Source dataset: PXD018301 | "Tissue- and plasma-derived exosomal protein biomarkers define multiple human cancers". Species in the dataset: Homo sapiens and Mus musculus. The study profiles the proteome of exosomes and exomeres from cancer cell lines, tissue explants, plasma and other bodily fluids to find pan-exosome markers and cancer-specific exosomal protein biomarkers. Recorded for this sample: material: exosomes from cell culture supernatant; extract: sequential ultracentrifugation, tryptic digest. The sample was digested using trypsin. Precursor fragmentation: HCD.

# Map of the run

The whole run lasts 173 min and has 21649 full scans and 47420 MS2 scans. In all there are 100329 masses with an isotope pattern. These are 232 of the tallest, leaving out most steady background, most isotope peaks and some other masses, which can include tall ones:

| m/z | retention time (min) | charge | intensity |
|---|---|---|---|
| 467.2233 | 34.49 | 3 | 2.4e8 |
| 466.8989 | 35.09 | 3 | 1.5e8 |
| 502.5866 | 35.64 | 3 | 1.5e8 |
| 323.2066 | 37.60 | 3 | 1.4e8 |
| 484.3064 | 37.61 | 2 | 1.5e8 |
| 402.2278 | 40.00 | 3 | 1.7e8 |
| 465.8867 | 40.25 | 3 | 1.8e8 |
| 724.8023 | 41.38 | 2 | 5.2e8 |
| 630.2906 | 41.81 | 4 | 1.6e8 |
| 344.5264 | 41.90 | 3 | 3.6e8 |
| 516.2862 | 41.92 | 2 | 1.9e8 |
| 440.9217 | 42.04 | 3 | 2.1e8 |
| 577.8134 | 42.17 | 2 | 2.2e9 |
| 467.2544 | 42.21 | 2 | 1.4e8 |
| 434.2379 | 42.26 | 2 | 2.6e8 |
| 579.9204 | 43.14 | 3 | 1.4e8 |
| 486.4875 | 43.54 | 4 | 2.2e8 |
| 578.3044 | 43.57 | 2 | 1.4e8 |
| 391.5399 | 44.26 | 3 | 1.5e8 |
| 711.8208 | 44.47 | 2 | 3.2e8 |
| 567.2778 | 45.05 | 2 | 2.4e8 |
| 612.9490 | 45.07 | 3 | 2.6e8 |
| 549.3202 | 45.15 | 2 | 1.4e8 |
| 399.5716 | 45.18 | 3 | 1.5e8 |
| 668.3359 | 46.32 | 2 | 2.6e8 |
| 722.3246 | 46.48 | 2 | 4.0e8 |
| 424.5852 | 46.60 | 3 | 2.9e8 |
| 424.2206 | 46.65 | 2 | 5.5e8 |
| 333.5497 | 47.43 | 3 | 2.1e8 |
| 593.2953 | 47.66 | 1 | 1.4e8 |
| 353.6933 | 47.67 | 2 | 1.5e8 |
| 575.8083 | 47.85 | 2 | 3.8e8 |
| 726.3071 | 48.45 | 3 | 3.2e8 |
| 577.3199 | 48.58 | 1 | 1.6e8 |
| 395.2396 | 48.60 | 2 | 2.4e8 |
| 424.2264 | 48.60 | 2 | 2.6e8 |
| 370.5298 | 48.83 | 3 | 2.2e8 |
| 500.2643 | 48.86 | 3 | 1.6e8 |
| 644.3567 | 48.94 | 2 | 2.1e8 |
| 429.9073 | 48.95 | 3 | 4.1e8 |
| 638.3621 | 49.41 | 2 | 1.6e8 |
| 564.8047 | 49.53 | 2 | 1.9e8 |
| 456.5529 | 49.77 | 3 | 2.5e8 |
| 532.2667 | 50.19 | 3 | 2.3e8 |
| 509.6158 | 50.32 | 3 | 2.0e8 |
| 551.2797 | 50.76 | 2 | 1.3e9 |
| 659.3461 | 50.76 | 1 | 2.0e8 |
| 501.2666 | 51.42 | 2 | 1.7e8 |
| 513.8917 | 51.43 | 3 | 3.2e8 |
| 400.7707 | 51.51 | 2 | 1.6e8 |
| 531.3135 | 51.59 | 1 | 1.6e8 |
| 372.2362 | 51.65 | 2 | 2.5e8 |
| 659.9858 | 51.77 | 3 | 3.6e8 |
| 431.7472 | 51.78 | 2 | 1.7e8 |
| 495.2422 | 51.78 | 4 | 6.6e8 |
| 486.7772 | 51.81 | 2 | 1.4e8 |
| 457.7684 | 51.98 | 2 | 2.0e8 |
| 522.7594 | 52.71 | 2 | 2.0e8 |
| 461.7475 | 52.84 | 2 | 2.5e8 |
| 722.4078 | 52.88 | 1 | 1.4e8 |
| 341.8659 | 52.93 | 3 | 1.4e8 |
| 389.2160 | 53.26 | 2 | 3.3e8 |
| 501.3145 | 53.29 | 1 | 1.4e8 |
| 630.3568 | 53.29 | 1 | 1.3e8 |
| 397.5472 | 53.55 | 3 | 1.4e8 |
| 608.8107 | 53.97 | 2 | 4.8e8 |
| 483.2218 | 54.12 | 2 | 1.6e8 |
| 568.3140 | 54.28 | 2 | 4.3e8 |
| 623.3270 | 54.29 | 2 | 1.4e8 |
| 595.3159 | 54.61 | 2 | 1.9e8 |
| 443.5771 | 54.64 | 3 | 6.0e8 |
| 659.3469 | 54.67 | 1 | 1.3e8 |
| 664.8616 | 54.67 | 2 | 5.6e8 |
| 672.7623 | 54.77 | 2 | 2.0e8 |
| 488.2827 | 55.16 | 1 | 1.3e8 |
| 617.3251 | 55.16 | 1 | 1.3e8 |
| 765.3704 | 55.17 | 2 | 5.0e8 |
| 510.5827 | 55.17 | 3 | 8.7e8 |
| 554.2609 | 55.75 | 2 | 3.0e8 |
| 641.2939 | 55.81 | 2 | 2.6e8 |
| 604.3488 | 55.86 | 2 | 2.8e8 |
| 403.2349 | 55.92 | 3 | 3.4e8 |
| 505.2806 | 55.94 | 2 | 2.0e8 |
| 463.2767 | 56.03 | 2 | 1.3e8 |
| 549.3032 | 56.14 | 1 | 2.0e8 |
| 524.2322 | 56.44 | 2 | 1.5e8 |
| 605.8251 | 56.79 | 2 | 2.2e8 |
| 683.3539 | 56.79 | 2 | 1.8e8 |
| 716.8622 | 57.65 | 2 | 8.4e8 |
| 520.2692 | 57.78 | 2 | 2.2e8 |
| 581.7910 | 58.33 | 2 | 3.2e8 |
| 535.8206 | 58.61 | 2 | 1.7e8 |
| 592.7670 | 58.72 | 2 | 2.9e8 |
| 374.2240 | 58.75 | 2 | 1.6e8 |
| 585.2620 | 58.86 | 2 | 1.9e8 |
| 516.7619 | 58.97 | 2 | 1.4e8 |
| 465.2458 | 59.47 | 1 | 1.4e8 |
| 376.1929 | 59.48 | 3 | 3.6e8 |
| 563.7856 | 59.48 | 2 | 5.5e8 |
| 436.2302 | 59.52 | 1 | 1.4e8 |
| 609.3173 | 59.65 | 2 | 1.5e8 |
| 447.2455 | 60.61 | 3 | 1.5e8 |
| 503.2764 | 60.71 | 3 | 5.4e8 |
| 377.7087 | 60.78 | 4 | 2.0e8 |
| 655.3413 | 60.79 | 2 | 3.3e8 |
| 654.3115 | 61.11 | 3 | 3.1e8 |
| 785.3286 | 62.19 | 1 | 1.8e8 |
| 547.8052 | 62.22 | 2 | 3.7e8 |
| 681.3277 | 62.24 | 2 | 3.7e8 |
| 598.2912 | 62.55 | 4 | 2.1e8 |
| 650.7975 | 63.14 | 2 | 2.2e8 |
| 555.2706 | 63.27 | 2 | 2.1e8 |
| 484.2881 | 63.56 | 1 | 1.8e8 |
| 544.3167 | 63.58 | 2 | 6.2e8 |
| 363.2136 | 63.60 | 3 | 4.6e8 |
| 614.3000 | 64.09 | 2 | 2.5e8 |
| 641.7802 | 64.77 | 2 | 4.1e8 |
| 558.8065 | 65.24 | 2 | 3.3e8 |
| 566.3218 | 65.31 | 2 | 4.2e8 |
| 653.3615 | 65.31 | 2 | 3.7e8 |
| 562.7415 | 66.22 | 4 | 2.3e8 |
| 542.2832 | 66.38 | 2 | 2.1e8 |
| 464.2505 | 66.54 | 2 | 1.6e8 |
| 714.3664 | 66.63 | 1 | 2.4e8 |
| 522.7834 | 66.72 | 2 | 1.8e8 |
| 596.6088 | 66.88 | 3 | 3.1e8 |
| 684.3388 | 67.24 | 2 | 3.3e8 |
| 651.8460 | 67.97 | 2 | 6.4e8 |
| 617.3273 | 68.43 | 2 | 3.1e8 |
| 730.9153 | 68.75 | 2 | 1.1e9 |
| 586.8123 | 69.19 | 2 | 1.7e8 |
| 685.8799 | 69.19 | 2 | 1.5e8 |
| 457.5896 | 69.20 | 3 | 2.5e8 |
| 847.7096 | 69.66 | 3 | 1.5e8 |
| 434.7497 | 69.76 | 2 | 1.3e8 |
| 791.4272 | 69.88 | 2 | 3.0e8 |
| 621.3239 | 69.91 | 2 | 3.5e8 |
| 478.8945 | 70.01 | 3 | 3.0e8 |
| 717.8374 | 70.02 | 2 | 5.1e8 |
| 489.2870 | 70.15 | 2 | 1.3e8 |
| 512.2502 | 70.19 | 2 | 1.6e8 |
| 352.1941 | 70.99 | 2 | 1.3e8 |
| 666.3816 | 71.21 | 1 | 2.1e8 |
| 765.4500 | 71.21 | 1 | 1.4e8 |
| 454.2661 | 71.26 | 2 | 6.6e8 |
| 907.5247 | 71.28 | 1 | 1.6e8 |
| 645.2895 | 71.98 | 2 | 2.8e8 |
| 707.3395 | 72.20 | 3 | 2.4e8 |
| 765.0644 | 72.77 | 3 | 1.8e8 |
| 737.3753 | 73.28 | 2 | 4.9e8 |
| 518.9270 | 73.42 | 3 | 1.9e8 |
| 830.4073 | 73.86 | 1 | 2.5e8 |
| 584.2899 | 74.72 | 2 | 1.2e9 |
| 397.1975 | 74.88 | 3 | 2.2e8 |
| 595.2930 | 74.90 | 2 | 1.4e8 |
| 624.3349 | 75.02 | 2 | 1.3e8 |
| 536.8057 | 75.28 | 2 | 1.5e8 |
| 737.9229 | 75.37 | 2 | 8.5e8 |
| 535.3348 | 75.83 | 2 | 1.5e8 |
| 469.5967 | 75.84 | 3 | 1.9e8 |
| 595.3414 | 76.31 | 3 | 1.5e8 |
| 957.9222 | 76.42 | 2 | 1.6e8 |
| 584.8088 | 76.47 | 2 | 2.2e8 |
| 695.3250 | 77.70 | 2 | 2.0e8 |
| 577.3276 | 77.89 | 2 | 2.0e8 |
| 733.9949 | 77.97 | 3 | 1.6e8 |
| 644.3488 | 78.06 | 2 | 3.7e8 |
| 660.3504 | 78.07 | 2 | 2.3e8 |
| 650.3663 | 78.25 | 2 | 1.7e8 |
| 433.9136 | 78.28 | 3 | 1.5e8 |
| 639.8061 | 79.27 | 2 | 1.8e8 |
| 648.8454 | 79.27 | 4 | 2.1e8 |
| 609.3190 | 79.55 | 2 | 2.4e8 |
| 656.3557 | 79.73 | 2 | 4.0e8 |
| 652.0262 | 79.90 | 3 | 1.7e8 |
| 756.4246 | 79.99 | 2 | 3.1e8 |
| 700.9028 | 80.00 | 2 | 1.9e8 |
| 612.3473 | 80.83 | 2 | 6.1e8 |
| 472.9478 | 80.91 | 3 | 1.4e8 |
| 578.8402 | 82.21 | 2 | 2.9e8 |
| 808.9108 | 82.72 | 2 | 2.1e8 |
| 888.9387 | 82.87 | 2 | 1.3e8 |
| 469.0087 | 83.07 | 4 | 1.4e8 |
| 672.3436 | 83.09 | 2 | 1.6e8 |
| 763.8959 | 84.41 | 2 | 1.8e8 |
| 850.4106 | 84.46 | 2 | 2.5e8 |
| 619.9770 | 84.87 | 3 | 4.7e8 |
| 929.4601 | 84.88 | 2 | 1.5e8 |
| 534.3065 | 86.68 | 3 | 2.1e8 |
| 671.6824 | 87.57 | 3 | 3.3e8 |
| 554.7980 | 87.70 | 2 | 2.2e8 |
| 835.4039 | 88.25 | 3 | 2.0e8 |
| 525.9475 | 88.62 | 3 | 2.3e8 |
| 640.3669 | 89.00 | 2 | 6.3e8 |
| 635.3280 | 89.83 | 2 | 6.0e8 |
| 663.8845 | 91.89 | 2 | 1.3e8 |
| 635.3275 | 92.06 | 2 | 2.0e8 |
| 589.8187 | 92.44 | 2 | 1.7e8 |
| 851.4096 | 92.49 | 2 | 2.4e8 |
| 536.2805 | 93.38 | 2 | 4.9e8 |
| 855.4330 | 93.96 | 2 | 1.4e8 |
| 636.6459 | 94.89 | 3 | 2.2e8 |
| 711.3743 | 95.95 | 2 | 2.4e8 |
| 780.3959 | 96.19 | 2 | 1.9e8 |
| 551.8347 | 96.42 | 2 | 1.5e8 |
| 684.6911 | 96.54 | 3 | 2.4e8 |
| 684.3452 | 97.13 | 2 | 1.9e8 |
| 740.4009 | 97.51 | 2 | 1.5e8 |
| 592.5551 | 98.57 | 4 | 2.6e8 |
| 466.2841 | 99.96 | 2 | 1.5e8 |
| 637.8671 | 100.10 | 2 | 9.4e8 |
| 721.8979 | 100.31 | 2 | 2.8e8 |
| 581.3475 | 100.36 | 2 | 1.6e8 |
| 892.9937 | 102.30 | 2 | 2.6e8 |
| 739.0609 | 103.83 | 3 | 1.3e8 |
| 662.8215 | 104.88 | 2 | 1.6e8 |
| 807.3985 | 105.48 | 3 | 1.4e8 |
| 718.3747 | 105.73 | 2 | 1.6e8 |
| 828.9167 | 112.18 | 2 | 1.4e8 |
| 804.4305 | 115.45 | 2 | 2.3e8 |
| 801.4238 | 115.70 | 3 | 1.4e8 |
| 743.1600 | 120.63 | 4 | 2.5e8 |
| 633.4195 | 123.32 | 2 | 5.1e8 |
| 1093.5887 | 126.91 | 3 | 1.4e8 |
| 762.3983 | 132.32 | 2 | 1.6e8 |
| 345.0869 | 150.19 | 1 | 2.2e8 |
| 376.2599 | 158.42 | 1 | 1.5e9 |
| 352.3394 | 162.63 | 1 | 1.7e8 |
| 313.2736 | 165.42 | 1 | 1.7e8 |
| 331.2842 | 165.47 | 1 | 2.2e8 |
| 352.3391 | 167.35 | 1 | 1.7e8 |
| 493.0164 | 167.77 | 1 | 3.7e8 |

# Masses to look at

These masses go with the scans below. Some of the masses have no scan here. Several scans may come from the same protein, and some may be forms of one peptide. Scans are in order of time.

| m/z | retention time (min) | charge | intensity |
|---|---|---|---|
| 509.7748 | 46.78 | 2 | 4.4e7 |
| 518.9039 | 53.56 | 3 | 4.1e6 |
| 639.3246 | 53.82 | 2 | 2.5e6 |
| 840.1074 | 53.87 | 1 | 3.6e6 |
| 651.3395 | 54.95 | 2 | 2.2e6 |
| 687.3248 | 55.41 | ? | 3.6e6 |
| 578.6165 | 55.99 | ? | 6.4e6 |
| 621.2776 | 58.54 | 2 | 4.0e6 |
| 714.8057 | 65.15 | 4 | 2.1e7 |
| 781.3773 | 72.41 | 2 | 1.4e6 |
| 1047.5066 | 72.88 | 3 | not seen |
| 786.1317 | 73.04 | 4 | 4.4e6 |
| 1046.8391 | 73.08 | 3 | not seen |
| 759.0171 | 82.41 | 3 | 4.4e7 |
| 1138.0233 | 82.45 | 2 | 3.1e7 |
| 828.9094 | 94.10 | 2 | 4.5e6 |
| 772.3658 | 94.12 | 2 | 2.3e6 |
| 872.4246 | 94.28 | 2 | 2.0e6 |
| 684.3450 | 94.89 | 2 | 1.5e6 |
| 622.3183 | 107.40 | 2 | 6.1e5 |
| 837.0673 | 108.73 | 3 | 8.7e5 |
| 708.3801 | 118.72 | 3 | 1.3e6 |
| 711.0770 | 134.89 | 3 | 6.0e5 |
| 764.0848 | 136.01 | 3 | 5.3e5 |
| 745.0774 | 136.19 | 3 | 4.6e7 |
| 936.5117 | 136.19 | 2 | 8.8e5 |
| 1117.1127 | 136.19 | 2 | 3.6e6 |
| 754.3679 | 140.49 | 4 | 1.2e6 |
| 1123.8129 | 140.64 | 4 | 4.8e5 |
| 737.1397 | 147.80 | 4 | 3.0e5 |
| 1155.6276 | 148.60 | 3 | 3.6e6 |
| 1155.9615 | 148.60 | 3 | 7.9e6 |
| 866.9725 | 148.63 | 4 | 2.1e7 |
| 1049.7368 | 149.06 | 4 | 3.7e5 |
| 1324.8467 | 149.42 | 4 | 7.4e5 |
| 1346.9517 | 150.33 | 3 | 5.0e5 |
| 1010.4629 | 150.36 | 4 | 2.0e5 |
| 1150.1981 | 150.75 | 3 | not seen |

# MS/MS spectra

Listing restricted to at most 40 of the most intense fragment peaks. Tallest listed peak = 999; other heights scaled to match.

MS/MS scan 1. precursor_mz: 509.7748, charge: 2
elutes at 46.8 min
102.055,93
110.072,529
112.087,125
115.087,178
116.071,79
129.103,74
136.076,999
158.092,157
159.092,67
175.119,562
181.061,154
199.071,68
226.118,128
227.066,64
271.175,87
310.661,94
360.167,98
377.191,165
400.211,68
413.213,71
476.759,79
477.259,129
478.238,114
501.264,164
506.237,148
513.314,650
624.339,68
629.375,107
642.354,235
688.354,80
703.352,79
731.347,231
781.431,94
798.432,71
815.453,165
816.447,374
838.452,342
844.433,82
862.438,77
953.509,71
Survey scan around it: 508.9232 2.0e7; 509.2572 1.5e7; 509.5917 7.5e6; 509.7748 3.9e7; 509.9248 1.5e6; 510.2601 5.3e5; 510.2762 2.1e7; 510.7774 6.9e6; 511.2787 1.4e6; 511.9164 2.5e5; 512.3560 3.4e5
Assignment: YGREPQLR (confidence 98%)
Annotated peaks: imm(E) at 102.055 | imm(R-NH3) at 112.087 | imm(Y) at 136.076 | y1-NH3+ at 158.092 | y1+ at 175.119 | PQ internal at 226.118 | y2-NH3+ at 271.175 | b3-NH3+ at 360.167 | b3+ at 377.191 | a4+ at 478.238 | parent-NH3++ at 501.264 | b4+ at 506.237 | y4+ at 513.314 | y5-H2O+ at 624.339 | y5+ at 642.354 | a6+ at 703.352 | b6+ at 731.347 | y6-NH3+ at 781.431 | y7-NH3+ at 838.452 | b7+ at 844.433

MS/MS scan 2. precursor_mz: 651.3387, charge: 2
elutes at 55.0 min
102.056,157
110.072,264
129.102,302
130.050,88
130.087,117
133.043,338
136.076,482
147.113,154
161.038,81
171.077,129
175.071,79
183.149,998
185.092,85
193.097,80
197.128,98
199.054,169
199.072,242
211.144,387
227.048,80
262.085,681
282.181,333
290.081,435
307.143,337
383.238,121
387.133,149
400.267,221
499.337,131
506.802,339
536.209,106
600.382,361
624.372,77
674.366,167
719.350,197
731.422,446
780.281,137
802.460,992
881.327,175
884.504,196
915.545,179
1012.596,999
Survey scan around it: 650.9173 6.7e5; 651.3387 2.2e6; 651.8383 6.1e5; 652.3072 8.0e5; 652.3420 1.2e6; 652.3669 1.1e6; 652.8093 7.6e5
Assignment: C(+57.02)EPIAMTVPRK (confidence 99%)
Annotated peaks: imm(E) at 102.056 | y1-H2O+ at 129.102 | y1-NH3+ at 130.087 | a1+ at 133.043 | y1+ at 147.113 | PI-CO internal at 183.149 | VP internal at 197.128 | PI internal at 211.144 | a2+ at 262.085 | PIA internal at 282.181 | b2+ at 290.081 | y3-NH3+ at 383.238 | b3+ at 387.133 | y3+ at 400.267 | y4+ at 499.337 | y9++ at 506.802 | y5+ at 600.382 | y6+ at 731.422 | y7+ at 802.460 | y8+ at 915.545 | y9+ at 1012.596

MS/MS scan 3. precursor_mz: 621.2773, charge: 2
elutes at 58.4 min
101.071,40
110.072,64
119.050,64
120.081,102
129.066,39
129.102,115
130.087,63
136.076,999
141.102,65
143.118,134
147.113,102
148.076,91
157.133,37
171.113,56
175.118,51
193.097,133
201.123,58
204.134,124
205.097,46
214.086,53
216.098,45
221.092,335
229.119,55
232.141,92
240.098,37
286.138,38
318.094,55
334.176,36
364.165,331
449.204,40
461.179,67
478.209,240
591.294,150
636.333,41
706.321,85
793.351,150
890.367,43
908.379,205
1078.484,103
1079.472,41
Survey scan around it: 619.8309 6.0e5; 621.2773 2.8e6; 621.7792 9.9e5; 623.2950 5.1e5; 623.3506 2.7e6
Assignment: unknown

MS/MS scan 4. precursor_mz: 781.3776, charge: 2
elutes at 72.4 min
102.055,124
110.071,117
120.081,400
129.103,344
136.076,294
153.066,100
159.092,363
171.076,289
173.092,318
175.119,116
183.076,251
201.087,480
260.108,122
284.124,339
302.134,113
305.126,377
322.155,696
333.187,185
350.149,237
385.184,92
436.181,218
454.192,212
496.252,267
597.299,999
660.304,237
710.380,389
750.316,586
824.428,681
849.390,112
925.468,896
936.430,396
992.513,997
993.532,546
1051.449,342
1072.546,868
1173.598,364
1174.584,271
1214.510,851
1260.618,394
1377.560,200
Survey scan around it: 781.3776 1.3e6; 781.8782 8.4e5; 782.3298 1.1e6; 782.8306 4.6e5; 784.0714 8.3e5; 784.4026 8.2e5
Assignment: EATSTFTNITYRGT (confidence 99%)
Annotated peaks: a1+ at 102.055 | imm(F) at 120.081 | imm(Y) at 136.076 | a2+ at 173.092 | b2-H2O+ at 183.076 | b2+ at 201.087 | b3-H2O+ at 284.124 | b3+ at 302.134 | y3+ at 333.187 | y4+ at 496.252 | y5+ at 597.299 | y6+ at 710.380 | y7+ at 824.428 | y8+ at 925.468 | y9+ at 1072.546 | y10+ at 1173.598 | y11+ at 1260.618

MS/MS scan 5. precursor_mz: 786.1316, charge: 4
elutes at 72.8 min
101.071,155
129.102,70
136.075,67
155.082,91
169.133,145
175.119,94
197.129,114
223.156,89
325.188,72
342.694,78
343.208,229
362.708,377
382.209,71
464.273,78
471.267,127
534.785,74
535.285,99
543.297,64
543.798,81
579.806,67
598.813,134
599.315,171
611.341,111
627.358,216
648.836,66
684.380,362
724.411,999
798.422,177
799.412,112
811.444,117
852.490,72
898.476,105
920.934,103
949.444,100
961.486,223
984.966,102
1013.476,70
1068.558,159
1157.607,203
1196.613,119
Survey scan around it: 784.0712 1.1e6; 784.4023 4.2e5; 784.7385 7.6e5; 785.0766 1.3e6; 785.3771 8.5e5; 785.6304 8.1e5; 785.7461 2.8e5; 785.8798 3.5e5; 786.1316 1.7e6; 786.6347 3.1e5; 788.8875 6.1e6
Assignment: LTQVEHRVGFEWNEDGAGTNSSPGVQPAR as its M+3 isotope (confidence 85%)
Annotated peaks: imm(Q) at 101.071 | PG internal at 155.082 | y1+ at 175.119 | b2-H2O+ at 197.129 | b3-H2O+ at 325.188 | y3+ at 343.208 | y7++ at 362.708 | PGVQ internal at 382.209 | y4+ at 471.267 | y6+ at 627.358 | b11++ at 648.836 | y7+ at 724.411 | y8+ at 811.444 | y9+ at 898.476 | b15++ at 920.934 | b16++ at 949.444 | b17++ at 984.966 | b18++ at 1013.476

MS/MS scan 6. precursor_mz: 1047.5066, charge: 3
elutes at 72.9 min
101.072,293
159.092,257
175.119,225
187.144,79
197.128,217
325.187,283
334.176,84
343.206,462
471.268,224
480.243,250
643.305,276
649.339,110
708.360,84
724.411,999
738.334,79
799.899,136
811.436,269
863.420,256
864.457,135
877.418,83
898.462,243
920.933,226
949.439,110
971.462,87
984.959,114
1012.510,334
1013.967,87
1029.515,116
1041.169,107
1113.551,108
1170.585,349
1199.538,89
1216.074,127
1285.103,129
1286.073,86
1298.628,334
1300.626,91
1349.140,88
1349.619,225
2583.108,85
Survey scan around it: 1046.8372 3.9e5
Assignment: LTQVEHRVGFEWNEDGAGTNSSPGVQPAR as its M+2 isotope (confidence 99%)
Annotated peaks: imm(Q) at 101.072 | imm(W) at 159.092 | y1+ at 175.119 | a2+ at 187.144 | b2-H2O+ at 197.128 | b3-H2O+ at 325.187 | y3+ at 343.206 | y4+ at 471.268 | b6+ at 708.360 | y7+ at 724.411 | y8+ at 811.436 | b14++ at 863.420 | b7+ at 864.457 | y9+ at 898.462 | b15++ at 920.933 | b16++ at 949.439 | b17++ at 984.959 | y10+ at 1012.510 | parent-NH3+++ at 1041.169 | y11+ at 1113.551 | y12+ at 1170.585 | b22-NH3++ at 1199.538 | y23++ at 1216.074 | b24++ at 1285.103 | y14+ at 1298.628 | y25++ at 1349.140

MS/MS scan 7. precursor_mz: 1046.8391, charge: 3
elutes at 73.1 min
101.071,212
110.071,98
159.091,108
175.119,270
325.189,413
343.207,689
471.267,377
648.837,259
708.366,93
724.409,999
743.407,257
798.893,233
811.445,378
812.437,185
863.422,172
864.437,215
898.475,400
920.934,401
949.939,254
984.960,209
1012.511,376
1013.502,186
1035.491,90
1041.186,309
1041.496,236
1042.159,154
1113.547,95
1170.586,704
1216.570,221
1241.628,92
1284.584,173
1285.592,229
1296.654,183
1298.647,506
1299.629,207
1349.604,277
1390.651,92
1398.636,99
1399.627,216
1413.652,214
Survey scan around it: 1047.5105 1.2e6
Assignment: LTQVEHRVGFEWNEDGAGTNSSPGVQPAR (confidence 99%)
Annotated peaks: imm(Q) at 101.071 | imm(H) at 110.071 | imm(W) at 159.091 | y1+ at 175.119 | b3-H2O+ at 325.189 | y3+ at 343.207 | y4+ at 471.267 | b11++ at 648.837 | b6+ at 708.366 | y7+ at 724.409 | b13++ at 798.893 | y8+ at 811.445 | b14++ at 863.422 | y9+ at 898.475 | b15++ at 920.934 | b17++ at 984.960 | y10+ at 1012.511 | y11+ at 1113.547 | y12+ at 1170.586 | y13+ at 1241.628 | y24++ at 1284.584 | b11+ at 1296.654 | y14+ at 1298.647 | b26++ at 1398.636 | y15+ at 1413.652

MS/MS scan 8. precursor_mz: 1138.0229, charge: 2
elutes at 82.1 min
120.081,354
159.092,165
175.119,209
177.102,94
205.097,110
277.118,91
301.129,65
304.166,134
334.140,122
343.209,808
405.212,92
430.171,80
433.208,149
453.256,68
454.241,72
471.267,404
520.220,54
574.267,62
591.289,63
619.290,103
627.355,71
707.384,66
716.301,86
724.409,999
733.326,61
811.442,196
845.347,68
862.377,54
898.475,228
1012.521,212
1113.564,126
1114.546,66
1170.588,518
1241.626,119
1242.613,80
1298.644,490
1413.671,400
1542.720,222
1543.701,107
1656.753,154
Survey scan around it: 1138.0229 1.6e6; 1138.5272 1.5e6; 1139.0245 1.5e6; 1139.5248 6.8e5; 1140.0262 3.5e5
Relative to scan 7, this peptide measures about 863.46 Da lighter. The peaks in common include that scan's y8+, y9+, y10+, y11+, y12+, y13+, y14+ and y15+.
Assignment: VGFEWNEDGAGTNSSPGVQPAR (confidence 99%)
Annotated peaks: imm(F) at 120.081 | imm(W) at 159.092 | y1+ at 175.119 | GF-CO internal at 177.102 | GF internal at 205.097 | FE internal at 277.118 | WN internal at 301.129 | b3+ at 304.166 | GFE internal at 334.140 | y3+ at 343.209 | a4+ at 405.212 | EWN internal at 430.171 | b4+ at 433.208 | y4-H2O+ at 453.256 | y4-NH3+ at 454.241 | y4+ at 471.267 | GFEW internal at 520.220 | a5+ at 591.289 | b5+ at 619.290 | y6+ at 627.355 | y7-NH3+ at 707.384 | b6-NH3+ at 716.301 | y7+ at 724.409 | b6+ at 733.326 | y8+ at 811.442 | b7-NH3+ at 845.347 | b7+ at 862.377 | y9+ at 898.475 | y10+ at 1012.521 | y11+ at 1113.564 | y12+ at 1170.588 | y13+ at 1241.626 | y14+ at 1298.644 | y15+ at 1413.671 | y16+ at 1542.720 | y17+ at 1656.753

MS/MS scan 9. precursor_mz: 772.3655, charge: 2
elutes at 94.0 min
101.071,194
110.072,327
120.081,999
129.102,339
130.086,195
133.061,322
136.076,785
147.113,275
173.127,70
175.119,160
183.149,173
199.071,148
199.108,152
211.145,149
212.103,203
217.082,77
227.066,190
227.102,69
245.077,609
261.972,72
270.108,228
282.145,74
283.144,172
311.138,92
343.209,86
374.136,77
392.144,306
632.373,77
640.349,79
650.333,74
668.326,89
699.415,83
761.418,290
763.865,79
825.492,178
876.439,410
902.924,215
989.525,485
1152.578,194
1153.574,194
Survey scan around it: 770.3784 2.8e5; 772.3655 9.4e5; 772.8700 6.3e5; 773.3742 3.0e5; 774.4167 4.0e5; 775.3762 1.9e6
Assignment: EDFYLDEERTVK (confidence 99%)
Annotated peaks: imm(F) at 120.081 | y1-H2O+ at 129.102 | y1-NH3+ at 130.086 | imm(Y) at 136.076 | y1+ at 147.113 | a2+ at 217.082 | b2-H2O+ at 227.066 | b2+ at 245.077 | FY-CO internal at 283.144 | FY internal at 311.138 | b3-H2O+ at 374.136 | b3+ at 392.144 | y5+ at 632.373 | y10++ at 650.333 | y6+ at 761.418 | y7+ at 876.439 | y8+ at 989.525

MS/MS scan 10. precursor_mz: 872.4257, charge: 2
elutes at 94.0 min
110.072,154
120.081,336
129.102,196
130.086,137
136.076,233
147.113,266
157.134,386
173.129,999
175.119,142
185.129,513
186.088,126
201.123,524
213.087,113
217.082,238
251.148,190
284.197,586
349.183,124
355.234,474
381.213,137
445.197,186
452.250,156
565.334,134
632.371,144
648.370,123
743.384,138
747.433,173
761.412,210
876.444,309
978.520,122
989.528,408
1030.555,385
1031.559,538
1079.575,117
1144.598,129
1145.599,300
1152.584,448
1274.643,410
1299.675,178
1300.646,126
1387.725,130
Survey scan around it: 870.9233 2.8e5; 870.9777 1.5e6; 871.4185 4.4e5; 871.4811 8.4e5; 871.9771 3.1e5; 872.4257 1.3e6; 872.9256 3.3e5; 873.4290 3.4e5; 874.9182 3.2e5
Against scan 9, the neutral mass is about 200.12 Da heavier. The peaks in common include that scan's y1+, y5+, y6+, y7+ and y8+. Shifted by that mass: that scan's b2+ to 445.197 (b4+ here).
Assignment: SLEDFYLDEERTVK (confidence 99%)
Annotated peaks: imm(F) at 120.081 | y1-H2O+ at 129.102 | y1-NH3+ at 130.086 | imm(Y) at 136.076 | y1+ at 147.113 | a2+ at 173.129 | b2+ at 201.123 | b4+ at 445.197 | y5+ at 632.371 | y6+ at 761.412 | y7+ at 876.444 | y8+ at 989.528 | y9+ at 1152.584 | y10+ at 1299.675

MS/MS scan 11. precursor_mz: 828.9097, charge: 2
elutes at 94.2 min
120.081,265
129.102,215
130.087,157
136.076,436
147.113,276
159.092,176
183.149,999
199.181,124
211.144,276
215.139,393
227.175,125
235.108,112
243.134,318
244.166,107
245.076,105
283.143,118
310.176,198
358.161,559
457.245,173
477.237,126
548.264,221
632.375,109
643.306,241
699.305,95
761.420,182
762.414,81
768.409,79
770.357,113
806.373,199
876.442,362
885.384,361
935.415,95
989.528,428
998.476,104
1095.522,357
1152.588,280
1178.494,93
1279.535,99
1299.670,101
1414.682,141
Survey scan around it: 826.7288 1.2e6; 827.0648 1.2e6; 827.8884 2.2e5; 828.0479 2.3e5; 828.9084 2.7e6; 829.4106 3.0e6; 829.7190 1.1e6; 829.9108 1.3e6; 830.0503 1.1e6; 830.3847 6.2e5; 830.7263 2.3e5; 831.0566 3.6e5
Compared with scan 10, this peptide measures about 87.03 Da lighter. Recurring here: scan 10's y1+, y5+, y6+, y7+, y8+, y9+ and y10+. Moved by the same mass: scan 10's b4+ to 358.161 (b3+ here).
Assignment: LEDFYLDEERTVK (confidence 99%)
Annotated peaks: imm(F) at 120.081 | y1-H2O+ at 129.102 | y1-NH3+ at 130.087 | imm(Y) at 136.076 | y1+ at 147.113 | a2+ at 215.139 | b2+ at 243.134 | ED internal at 245.076 | b3+ at 358.161 | y5+ at 632.375 | y6+ at 761.420 | y7+ at 876.442 | y8+ at 989.528 | y9+ at 1152.588 | y10+ at 1299.670 | y11+ at 1414.682

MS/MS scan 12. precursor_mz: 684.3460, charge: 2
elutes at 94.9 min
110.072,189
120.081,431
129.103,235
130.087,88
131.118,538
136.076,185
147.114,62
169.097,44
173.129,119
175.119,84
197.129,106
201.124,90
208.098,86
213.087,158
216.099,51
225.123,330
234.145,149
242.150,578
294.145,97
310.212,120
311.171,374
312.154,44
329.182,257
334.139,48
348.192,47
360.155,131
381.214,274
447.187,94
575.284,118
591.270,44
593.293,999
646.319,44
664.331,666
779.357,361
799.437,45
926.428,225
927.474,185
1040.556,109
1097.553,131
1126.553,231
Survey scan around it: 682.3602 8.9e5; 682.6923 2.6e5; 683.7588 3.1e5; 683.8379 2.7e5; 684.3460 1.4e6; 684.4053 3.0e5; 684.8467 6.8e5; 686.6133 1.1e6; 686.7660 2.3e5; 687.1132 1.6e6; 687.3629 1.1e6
Assignment: LQSLFDAPDFSK (confidence 99%)
Annotated peaks: imm(F) at 120.081 | y1-H2O+ at 129.103 | y1-NH3+ at 130.087 | y1+ at 147.114 | AP internal at 169.097 | SL-CO internal at 173.129 | SL internal at 201.124 | PD internal at 213.087 | QS internal at 216.099 | b2-NH3+ at 225.123 | y2+ at 234.145 | b2+ at 242.150 | b3-H2O+ at 311.171 | b3-NH3+ at 312.154 | b3+ at 329.182 | FDA internal at 334.139 | SLF internal at 348.192 | PDF internal at 360.155 | y3+ at 381.214 | PDFS internal at 447.187 | y5-H2O+ at 575.284 | y5+ at 593.293 | y6-H2O+ at 646.319 | y6+ at 664.331 | y7+ at 779.357 | y8+ at 926.428 | y10+ at 1126.553

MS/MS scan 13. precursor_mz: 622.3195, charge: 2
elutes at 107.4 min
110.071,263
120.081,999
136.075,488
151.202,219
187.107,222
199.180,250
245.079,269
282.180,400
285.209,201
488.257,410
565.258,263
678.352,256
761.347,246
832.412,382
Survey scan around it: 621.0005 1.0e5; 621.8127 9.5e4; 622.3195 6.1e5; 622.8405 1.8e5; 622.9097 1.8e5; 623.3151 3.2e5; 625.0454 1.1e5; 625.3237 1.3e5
Assignment: no confident match

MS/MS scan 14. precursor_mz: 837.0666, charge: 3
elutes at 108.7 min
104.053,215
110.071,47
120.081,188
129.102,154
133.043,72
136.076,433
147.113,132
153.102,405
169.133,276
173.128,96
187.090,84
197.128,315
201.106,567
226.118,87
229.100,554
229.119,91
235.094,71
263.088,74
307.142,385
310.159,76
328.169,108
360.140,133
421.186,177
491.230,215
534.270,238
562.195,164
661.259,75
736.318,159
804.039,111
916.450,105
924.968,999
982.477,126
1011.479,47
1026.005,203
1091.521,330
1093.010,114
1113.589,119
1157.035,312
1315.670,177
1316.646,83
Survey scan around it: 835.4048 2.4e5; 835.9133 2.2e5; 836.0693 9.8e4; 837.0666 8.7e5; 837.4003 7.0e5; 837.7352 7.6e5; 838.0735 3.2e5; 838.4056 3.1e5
Assignment: VPMMSDPQAVLRYGLDSDLNC(+57.02)K (confidence 90%)
Annotated peaks: imm(M) at 104.053 | y1-H2O+ at 129.102 | imm(C(cam)) at 133.043 | imm(Y) at 136.076 | y1+ at 147.113 | a2+ at 169.133 | b2+ at 197.128 | PM-CO internal at 201.106 | PQ internal at 226.118 | PM internal at 229.100 | LD internal at 229.119 | MM-CO internal at 235.094 | MM internal at 263.088 | y2+ at 307.142 | b3-H2O+ at 310.159 | b3+ at 328.169 | PMM internal at 360.140 | y3+ at 421.186 | y4+ at 534.270 | PMMSD internal at 562.195 | b6+ at 661.259 | y21+++ at 804.039 | y16-NH3++ at 916.450 | y16++ at 924.968 | y17++ at 982.477 | y18++ at 1026.005 | y19++ at 1091.521 | b20-H2O++ at 1093.010 | y20++ at 1157.035

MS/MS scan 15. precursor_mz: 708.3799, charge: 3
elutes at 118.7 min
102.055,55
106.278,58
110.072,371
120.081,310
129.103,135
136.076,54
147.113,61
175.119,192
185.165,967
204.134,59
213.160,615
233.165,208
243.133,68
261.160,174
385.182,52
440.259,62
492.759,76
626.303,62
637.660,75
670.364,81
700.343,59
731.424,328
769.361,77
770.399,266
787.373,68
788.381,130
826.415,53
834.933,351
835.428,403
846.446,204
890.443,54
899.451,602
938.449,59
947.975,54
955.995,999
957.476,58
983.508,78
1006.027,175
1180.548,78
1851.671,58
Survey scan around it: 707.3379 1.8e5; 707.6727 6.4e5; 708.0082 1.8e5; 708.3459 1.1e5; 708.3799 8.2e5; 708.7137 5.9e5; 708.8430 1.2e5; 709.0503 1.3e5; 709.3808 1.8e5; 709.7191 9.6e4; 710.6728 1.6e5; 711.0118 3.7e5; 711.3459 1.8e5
Assignment: LVIEEAERSIHDALC(+57.02)VIR (confidence 99%)
Annotated peaks: imm(E) at 102.055 | imm(H) at 110.072 | y1+ at 175.119 | a2+ at 185.165 | b2+ at 213.160 | IE internal at 243.133 | y16+++ at 637.660 | y11++ at 670.364 | y6+ at 731.424 | y13++ at 770.399 | y14-NH3++ at 826.415 | y14++ at 834.933 | y14++ iso1 at 835.428 | y7+ at 846.446 | y15-H2O++ at 890.443 | y15++ at 899.451 | y16++ at 955.995 | y8+ at 983.508

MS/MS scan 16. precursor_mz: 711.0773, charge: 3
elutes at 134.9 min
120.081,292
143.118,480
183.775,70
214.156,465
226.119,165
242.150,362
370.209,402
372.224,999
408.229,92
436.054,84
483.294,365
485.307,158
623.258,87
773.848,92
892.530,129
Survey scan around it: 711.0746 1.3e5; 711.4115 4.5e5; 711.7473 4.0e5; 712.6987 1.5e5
Assignment: (+57.02)-IAQLPLTGSTSIIFFLPQK (confidence 40%)
Annotated peaks: imm(F) at 120.081 | a1+ at 143.118 | a2+ at 214.156 | PQ internal at 226.119 | b2+ at 242.150 | b3+ at 370.209 | y3+ at 372.224 | IFF internal at 408.229 | b4+ at 483.294 | y4+ at 485.307 | y7+ at 892.530

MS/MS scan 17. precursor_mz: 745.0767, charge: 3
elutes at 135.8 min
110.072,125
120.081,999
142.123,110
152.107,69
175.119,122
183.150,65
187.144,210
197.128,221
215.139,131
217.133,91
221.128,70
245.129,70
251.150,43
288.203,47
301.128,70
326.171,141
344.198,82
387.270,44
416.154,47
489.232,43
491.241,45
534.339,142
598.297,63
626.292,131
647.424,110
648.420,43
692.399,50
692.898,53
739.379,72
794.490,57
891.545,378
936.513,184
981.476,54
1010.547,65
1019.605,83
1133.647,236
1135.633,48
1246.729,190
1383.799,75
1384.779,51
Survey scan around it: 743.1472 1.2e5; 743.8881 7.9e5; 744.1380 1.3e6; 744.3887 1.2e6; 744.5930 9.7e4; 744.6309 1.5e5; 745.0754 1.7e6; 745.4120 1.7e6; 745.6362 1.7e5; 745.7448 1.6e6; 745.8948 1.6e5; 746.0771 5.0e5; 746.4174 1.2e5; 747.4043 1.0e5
Assignment: LTFPLDYHLNQPFIFVLR (confidence 85%) or LTFPLDYHLNQPFLFVLR (confidence 15%)
Mass alone cannot separate the I and L versions.
Annotated peaks (top candidate): imm(H) at 110.072 | imm(F) at 120.081 | y1+ at 175.119 | a2+ at 187.144 | b2-H2O+ at 197.128 | b2+ at 215.139 | FP-CO internal at 217.133 | FP internal at 245.129 | HL internal at 251.150 | y2+ at 288.203 | YH internal at 301.128 | PLD internal at 326.171 | b3-H2O+ at 344.198 | y3+ at 387.270 | DYH internal at 416.154 | PLDY internal at 489.232 | y4+ at 534.339 | PLDYH internal at 626.292 | y5+ at 647.424 | y11++ at 692.399 | y11++ iso1 at 692.898 | PLDYHL internal at 739.379 | y6+ at 794.490 | y7+ at 891.545 | y15++ at 936.513 | y8+ at 1019.605 | y9+ at 1133.647 | y10+ at 1246.729 | y11+ at 1383.799

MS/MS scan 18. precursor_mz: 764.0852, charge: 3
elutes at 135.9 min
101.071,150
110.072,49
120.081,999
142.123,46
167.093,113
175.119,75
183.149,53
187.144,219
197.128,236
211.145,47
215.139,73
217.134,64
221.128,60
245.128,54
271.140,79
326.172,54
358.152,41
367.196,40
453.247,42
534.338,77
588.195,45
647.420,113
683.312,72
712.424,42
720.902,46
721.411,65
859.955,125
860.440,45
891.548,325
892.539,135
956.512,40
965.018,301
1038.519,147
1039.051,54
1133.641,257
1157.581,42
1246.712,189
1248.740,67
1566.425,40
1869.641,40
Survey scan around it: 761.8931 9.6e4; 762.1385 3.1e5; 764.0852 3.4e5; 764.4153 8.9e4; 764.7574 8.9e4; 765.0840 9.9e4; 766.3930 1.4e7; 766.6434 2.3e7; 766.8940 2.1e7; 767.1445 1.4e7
Relative to scan 17, the neutral mass is about 57.03 Da heavier. Recurring here: scan 17's b2+, y1+, y4+, y5+, y7+, y9+ and y10+. Moved by the same mass, divided by the ion's charge: that scan's y11++ to 720.902, y15++ to 965.018.
Assignment: LTFPLDYH(+57.02)LNQPFIFVLR (confidence 55%) or LTFPLDYH(+57.02)LNQPFLFVLR (confidence 15%)
Mass alone cannot separate the I and L versions.
Annotated peaks (top candidate): imm(Q) at 101.071 | imm(H) at 110.072 | imm(F) at 120.081 | y1+ at 175.119 | PL-CO internal at 183.149 | a2+ at 187.144 | b2-H2O+ at 197.128 | PL internal at 211.145 | b2+ at 215.139 | FP-CO internal at 217.134 | FP internal at 245.128 | PLD internal at 326.172 | YH(+57.02) internal at 358.152 | y4+ at 534.338 | y5+ at 647.420 | PLDYH(+57.02) internal at 683.312 | y11++ at 720.902 | y13++ at 859.955 | y7+ at 891.548 | y15-NH3++ at 956.512 | y15++ at 965.018 | y9+ at 1133.641 | b9+ at 1157.581 | y10+ at 1246.712

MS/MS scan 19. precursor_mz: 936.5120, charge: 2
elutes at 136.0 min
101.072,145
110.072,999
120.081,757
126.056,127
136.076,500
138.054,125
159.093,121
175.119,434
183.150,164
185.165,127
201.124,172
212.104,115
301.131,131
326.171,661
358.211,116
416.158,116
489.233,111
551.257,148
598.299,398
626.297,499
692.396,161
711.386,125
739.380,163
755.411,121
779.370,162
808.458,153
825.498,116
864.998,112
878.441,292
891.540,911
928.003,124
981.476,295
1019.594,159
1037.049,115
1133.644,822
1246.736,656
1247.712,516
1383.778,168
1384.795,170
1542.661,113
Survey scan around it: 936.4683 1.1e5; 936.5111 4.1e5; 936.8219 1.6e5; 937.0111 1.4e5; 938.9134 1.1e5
Against scan 17, the neutral mass is about 361.20 Da lighter. The peaks in common include scan 17's y1+, y7+, y8+, y9+, y10+, y11+ and y11++.
Assignment: PLDYHLNQPFIFVLR (confidence 75%) or PLDYHLNQPFLFVLR (confidence 20%)
Mass alone cannot separate the I and L versions.
Annotated peaks (top candidate): imm(Q) at 101.072 | imm(H) at 110.072 | imm(F) at 120.081 | imm(Y) at 136.076 | y1+ at 175.119 | a2+ at 183.150 | YH internal at 301.131 | b3+ at 326.171 | PFI internal at 358.211 | DYH internal at 416.158 | b4+ at 489.233 | a5+ at 598.299 | b5+ at 626.297 | y11++ at 692.396 | b6+ at 739.380 | y7+ at 891.540 | parent-NH3++ at 928.003 | b8+ at 981.476 | y8+ at 1019.594 | y9+ at 1133.644 | y10+ at 1246.736 | y11+ at 1383.778

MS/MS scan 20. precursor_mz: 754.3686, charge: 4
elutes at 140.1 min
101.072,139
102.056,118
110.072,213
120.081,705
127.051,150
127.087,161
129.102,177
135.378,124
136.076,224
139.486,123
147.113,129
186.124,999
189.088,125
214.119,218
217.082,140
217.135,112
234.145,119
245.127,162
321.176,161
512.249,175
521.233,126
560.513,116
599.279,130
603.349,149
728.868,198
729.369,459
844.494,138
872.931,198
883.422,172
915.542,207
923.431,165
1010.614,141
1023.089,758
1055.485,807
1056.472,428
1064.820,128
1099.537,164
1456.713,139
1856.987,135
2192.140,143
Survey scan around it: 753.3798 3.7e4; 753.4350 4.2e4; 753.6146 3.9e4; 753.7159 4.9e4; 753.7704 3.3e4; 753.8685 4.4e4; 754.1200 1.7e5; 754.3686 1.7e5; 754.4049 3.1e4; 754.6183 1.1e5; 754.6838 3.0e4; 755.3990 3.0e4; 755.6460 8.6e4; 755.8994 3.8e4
Assignment: GDSSIRYFEITSEAPFLHYLSMFSSK as its M+2 isotope (confidence 90%)
Annotated peaks: imm(E) at 102.056 | imm(H) at 110.072 | imm(F) at 120.081 | y1-H2O+ at 129.102 | imm(Y) at 136.076 | y1+ at 147.113 | y2+ at 234.145 | y3+ at 321.176 | y5+ at 599.279 | y12++ at 728.868 | y12++ iso1 at 729.369 | b9+ at 1055.485 | y9+ at 1099.537 | y12+ at 1456.713

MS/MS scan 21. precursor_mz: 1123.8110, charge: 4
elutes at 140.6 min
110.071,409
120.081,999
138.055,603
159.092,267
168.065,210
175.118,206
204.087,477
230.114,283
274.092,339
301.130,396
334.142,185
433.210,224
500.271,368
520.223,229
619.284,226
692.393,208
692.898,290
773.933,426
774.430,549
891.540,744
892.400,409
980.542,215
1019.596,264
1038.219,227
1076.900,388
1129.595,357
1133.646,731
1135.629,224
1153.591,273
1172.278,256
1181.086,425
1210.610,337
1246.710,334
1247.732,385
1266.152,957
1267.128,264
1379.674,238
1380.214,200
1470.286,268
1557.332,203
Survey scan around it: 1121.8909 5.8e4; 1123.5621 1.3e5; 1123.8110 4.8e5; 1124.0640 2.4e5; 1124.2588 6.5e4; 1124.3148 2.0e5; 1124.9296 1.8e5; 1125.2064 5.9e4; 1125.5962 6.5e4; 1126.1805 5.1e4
Assignment: VGFEWNEDGAGTNSSPGVQ(+0.98)PARLTFPLDYHLNQPFIFVLR as its M+2 isotope (confidence 65%) or VGFEWNEDGAGTN(+0.98)SSPGVQPARLTFPLDYHLNQPFIFVLR as its M+2 isotope (confidence 10%) or VGFEWN(+0.98)EDGAGTNSSPGVQPARLTFPLDYHLNQPFIFVLR as its M+2 isotope (confidence 10%)
Annotated peaks (top candidate): imm(H) at 110.071 | imm(F) at 120.081 | imm(W) at 159.092 | y1+ at 175.118 | AGT internal at 230.114 | b4+ at 433.210 | b5+ at 619.284 | y11++ at 692.393 | y11++ iso1 at 692.898 | y12++ at 773.933 | y12++ iso1 at 774.430 | y7+ at 891.540 | y25+++ at 980.542 | y8+ at 1019.596 | y9+ at 1133.646 | y10+ at 1246.710 | y25++ at 1470.286 | y27++ at 1557.332

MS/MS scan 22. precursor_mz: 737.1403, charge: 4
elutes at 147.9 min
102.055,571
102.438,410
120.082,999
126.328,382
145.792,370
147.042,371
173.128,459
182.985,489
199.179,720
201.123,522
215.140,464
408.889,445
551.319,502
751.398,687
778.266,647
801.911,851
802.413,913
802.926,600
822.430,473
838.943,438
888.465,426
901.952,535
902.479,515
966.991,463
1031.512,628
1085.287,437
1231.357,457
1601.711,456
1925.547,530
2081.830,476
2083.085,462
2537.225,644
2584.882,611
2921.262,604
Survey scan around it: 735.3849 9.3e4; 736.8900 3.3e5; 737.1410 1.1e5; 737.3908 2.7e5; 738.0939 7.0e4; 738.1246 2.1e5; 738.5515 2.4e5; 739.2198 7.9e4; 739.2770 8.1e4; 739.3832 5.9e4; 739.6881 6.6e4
Assignment: VTQNLTLIEESLTSEFIHDIDRELK as its M+2 isotope (confidence 60%)
Annotated peaks: imm(E) at 102.055 | imm(F) at 120.082 | a2+ at 173.128 | b2+ at 201.123 | y12++ at 751.398 | y13++ at 801.911 | y13++ iso1 at 802.413 | y7+ at 888.465 | y15++ at 901.952

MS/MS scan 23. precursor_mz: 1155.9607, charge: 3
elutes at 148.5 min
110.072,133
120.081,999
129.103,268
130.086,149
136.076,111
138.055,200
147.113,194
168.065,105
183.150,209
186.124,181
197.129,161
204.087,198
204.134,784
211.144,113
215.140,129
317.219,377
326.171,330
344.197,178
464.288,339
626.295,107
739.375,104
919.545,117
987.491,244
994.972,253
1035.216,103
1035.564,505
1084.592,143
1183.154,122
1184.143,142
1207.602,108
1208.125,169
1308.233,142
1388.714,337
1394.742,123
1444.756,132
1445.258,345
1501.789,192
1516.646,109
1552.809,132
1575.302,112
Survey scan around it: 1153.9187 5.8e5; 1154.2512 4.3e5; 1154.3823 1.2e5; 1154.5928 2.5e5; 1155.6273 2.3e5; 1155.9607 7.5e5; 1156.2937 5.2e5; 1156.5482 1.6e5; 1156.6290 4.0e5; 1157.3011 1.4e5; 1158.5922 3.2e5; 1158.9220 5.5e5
Assignment: LTFPLDYHLNQPFIFVLRDTDTGALLFIGK as its M+1 isotope (confidence 90%)
Annotated peaks: imm(H) at 110.072 | imm(F) at 120.081 | y1-H2O+ at 129.103 | y1-NH3+ at 130.086 | imm(Y) at 136.076 | y1+ at 147.113 | PL-CO internal at 183.150 | y2-H2O+ at 186.124 | b2-H2O+ at 197.129 | y2+ at 204.134 | PL internal at 211.144 | b2+ at 215.140 | y3+ at 317.219 | PLD internal at 326.171 | b3-H2O+ at 344.197 | y4+ at 464.288 | PLDYH internal at 626.295 | PLDYHL internal at 739.375 | b8+ at 987.491 | y21++ at 1183.154 | y23++ at 1308.233 | b25++ at 1444.756 | b25++ iso1 at 1445.258

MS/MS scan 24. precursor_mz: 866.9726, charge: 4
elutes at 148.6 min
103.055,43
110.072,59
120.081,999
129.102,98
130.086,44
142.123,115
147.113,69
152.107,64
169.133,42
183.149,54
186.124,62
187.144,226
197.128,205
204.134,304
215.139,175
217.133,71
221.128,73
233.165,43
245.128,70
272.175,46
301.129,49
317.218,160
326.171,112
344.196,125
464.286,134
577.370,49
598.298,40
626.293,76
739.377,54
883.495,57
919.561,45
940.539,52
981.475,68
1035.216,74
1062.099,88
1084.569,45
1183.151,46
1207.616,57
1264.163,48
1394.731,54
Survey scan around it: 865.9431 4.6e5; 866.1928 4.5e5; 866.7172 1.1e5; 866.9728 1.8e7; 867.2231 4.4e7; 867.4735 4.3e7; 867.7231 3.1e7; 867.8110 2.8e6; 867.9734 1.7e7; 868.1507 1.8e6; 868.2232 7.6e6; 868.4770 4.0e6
Assignment: LTFPLDYHLNQPFIFVLRDTDTGALLFIGK (confidence 90%)
Annotated peaks: imm(H) at 110.072 | imm(F) at 120.081 | y1-H2O+ at 129.102 | y1-NH3+ at 130.086 | y1+ at 147.113 | y2-H2O+ at 186.124 | a2+ at 187.144 | b2-H2O+ at 197.128 | y2+ at 204.134 | b2+ at 215.139 | FP-CO internal at 217.133 | FP internal at 245.128 | YH internal at 301.129 | y3+ at 317.218 | PLD internal at 326.171 | b3-H2O+ at 344.196 | y4+ at 464.286 | y5+ at 577.370 | PLDYH internal at 626.293 | PLDYHL internal at 739.377 | y16++ at 883.495 | y9+ at 919.561 | y27+++ at 1035.216 | y19++ at 1062.099 | y21++ at 1183.151

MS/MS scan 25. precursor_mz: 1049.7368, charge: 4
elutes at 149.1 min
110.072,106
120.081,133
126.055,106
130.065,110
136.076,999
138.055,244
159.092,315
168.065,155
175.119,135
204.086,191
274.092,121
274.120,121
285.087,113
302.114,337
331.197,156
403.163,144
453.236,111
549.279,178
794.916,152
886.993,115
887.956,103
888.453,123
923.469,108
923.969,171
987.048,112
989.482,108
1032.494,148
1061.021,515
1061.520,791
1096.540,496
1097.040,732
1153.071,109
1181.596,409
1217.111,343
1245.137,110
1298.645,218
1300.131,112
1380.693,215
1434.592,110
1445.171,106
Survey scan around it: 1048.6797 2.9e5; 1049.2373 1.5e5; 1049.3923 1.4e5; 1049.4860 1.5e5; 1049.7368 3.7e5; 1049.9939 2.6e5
Assignment: LDVDTC(+57.02)WQC(+57.02)LEYYAGLAASMAGEHIQLPGGSFGYTRR as its M+3 isotope (confidence 40%) or LDVDTC(+57.02)WQ(+0.98)C(+57.02)LEYYAGLAASMAGEHIQLPGGSFGYTRR as its M+2 isotope (confidence 15%)
A deamidated peptide is hard to tell from a heavier isotope of the unmodified one.
Annotated peaks (top candidate): imm(H) at 110.072 | imm(F) at 120.081 | imm(Y) at 136.076 | imm(W) at 159.092 | y1+ at 175.119 | C(+57.02)LE internal at 403.163 | y10++ at 549.279 | y14++ at 794.916 | y16++ at 887.956 | y16++ iso1 at 888.453 | y17++ at 923.469 | y17++ iso1 at 923.969 | y19++ at 1032.494

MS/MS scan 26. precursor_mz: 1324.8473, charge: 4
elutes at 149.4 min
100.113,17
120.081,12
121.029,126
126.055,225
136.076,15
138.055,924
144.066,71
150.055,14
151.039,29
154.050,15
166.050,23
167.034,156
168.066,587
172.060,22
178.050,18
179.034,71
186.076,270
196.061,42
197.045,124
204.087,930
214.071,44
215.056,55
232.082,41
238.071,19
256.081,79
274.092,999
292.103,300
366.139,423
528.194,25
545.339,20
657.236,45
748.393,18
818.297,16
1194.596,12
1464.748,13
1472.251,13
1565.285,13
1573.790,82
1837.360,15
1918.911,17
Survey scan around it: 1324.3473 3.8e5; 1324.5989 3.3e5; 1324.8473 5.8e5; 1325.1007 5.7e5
Assignment: unassigned

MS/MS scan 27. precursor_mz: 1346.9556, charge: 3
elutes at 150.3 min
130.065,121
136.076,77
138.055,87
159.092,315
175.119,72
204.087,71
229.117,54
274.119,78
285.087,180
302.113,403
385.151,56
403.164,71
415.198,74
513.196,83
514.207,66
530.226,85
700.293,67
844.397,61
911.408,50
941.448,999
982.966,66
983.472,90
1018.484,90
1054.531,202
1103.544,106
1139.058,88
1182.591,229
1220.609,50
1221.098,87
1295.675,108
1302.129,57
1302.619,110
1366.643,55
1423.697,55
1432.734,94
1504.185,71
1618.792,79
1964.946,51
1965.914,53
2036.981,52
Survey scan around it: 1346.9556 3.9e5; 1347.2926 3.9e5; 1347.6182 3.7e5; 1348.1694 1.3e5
Assignment: LDVDTC(+57.02)WQC(+57.02)LEYYAGLAASMAGEHIQLPGGSFGYTR as its M+2 isotope (confidence 90%)
Annotated peaks: imm(Y) at 136.076 | imm(W) at 159.092 | y1+ at 175.119 | b2+ at 229.117 | C(+57.02)LE-H2O internal at 385.151 | C(+57.02)LE internal at 403.164 | y8+ at 844.397 | y9+ at 941.448 | y10+ at 1054.531 | y11+ at 1182.591 | y12+ at 1295.675 | y13+ at 1432.734 | y15+ at 1618.792

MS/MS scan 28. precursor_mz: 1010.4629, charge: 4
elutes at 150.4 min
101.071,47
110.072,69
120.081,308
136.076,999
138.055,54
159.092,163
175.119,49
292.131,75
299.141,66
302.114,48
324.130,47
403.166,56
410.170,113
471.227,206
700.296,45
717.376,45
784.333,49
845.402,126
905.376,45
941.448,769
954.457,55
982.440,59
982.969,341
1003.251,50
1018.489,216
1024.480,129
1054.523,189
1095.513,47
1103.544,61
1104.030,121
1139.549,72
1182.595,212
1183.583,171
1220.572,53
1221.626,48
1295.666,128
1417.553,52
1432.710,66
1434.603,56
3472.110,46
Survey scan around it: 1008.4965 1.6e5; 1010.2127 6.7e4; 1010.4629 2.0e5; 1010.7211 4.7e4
Assignment: LDVDTC(+57.02)WQC(+57.02)LEYYAGLAASMAGEHIQLPGGSFGYTR as its M+2 isotope (confidence 55%)
Annotated peaks: imm(Q) at 101.071 | imm(H) at 110.072 | imm(F) at 120.081 | imm(Y) at 136.076 | imm(W) at 159.092 | y1+ at 175.119 | YAG internal at 292.131 | GEH internal at 324.130 | C(+57.02)LE internal at 403.166 | y9++ at 471.227 | y9+ at 941.448 | y18++ at 954.457 | y10+ at 1054.523 | y11+ at 1182.595 | y12+ at 1295.666 | y13+ at 1432.710

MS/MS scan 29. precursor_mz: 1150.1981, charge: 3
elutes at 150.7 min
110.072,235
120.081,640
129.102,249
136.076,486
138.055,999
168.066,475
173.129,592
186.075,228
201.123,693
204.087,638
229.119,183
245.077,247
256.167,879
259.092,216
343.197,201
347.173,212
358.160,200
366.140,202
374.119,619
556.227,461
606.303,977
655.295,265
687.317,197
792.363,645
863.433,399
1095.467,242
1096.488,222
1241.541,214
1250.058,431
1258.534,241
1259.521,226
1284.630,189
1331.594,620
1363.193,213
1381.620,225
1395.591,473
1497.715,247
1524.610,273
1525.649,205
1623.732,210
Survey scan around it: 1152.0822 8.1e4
Assignment: LSIDEEVYFENLMQLVEHYTSDADGLC(+57.02)TR as its M+1 isotope (confidence 90%)
Annotated peaks: imm(H) at 110.072 | imm(F) at 120.081 | imm(Y) at 136.076 | a2+ at 173.129 | b2+ at 201.123 | ID internal at 229.119 | DE internal at 245.077 | EE internal at 259.092 | IDE internal at 358.160 | DEE internal at 374.119 | y5+ at 606.303 | b6+ at 687.317 | y7+ at 792.363 | y10+ at 1095.467 | y21-NH3++ at 1241.541 | y21++ at 1250.058 | y11+ at 1258.534 | y22++ at 1331.594 | y12+ at 1395.591 | y13+ at 1524.610

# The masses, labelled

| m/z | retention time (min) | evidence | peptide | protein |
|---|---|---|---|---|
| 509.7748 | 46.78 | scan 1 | YGREPQLR | Ambp |
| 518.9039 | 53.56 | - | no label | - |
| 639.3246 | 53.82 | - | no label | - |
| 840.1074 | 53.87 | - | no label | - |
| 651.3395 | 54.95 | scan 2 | C(+57.02)EPIAMTVPRK | CORO1A |
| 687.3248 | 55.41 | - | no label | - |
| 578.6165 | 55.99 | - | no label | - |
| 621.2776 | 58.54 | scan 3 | no label | - |
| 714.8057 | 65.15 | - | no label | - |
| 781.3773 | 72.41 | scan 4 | EATSTFTNITYRGT | ITGB3 |
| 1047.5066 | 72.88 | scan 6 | LTQVEHRVGFEWNEDGAGTNSSPGVQPAR as its M+2 isotope | SERPINF1 of Bos taurus, a contaminant |
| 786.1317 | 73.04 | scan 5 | LTQVEHRVGFEWNEDGAGTNSSPGVQPAR as its M+3 isotope | SERPINF1 of Bos taurus, a contaminant |
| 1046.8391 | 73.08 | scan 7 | LTQVEHRVGFEWNEDGAGTNSSPGVQPAR | SERPINF1 of Bos taurus, a contaminant |
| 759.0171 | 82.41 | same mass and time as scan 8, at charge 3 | VGFEWNEDGAGTNSSPGVQPAR | SERPINF1 of Bos taurus, a contaminant |
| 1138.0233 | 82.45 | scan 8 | VGFEWNEDGAGTNSSPGVQPAR | SERPINF1 of Bos taurus, a contaminant |
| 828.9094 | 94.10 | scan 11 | LEDFYLDEERTVK | SERPINF1 of Bos taurus, a contaminant |
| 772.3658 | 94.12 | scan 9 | EDFYLDEERTVK | SERPINF1 of Bos taurus, a contaminant |
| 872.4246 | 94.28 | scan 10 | SLEDFYLDEERTVK | SERPINF1 of Bos taurus, a contaminant |
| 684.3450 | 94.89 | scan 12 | LQSLFDAPDFSK | SERPINF1 of Bos taurus, a contaminant |
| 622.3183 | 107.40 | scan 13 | no label | - |
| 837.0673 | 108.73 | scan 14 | VPMMSDPQAVLRYGLDSDLNC(+57.02)K | SERPINF1 of Bos taurus, a contaminant |
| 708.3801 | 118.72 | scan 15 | LVIEEAERSIHDALC(+57.02)VIR | CCT4 |
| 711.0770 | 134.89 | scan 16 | (+57.02)-IAQLPLTGSTSIIFFLPQK (only a guess) | SERPINF1 of Bos taurus, a contaminant, if the peptide is right |
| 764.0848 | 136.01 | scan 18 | LTFPLDYH(+57.02)LNQPFIFVLR (uncertain) | SERPINF1 of Bos taurus, a contaminant, if the peptide is right |
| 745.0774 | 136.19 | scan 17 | LTFPLDYHLNQPFIFVLR | SERPINF1 of Bos taurus, a contaminant |
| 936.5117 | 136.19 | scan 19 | PLDYHLNQPFIFVLR (I or L uncertain) | SERPINF1 of Bos taurus, a contaminant |
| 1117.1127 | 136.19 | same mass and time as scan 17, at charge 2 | LTFPLDYHLNQPFIFVLR | SERPINF1 of Bos taurus, a contaminant |
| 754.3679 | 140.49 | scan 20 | GDSSIRYFEITSEAPFLHYLSMFSSK as its M+2 isotope | CORO1A |
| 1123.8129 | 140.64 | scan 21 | VGFEWNEDGAGTNSSPGVQ(+0.98)PARLTFPLDYHLNQPFIFVLR as its M+2 isotope (uncertain) | SERPINF1 of Bos taurus, a contaminant |
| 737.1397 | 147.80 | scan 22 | VTQNLTLIEESLTSEFIHDIDRELK as its M+2 isotope (uncertain) | SERPINF1 of Bos taurus, a contaminant, if the peptide is right |
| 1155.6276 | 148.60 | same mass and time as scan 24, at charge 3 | LTFPLDYHLNQPFIFVLRDTDTGALLFIGK | SERPINF1 of Bos taurus, a contaminant |
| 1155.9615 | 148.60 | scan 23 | LTFPLDYHLNQPFIFVLRDTDTGALLFIGK as its M+1 isotope | SERPINF1 of Bos taurus, a contaminant |
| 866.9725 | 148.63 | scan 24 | LTFPLDYHLNQPFIFVLRDTDTGALLFIGK | SERPINF1 of Bos taurus, a contaminant |
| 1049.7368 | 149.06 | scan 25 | LDVDTC(+57.02)WQC(+57.02)LEYYAGLAASMAGEHIQLPGGSFGYTRR as its M+3 isotope (only a guess) | Aldh9a1, if the peptide is right |
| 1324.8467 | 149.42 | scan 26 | no label | - |
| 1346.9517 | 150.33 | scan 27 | LDVDTC(+57.02)WQC(+57.02)LEYYAGLAASMAGEHIQLPGGSFGYTR as its M+2 isotope | Aldh9a1 |
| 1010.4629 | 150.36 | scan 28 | LDVDTC(+57.02)WQC(+57.02)LEYYAGLAASMAGEHIQLPGGSFGYTR as its M+2 isotope (uncertain) | Aldh9a1, if the peptide is right |
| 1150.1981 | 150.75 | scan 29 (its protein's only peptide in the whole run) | LSIDEEVYFENLMQLVEHYTSDADGLC(+57.02)TR as its M+1 isotope | CSK (rests on one peptide) |

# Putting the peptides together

- Scans 2 and 20: 2 peptides of Coronin-1A (CORO1A, P31146). These scans cover residues 288-313 and 345-355 of its 461 residues.
- Scans 5, 6, 7, 8, 9, 10, 11, 12, 14, 17, 19, 21, 23 and 24: 11 peptides of Pigment epithelium-derived factor (SERPINF1, Q95121, Bos taurus), a common contaminant. These scans cover residues 225-260, 332-343 and 351-409 of its 416 residues. Scans 16, 18 and 22 may belong here too.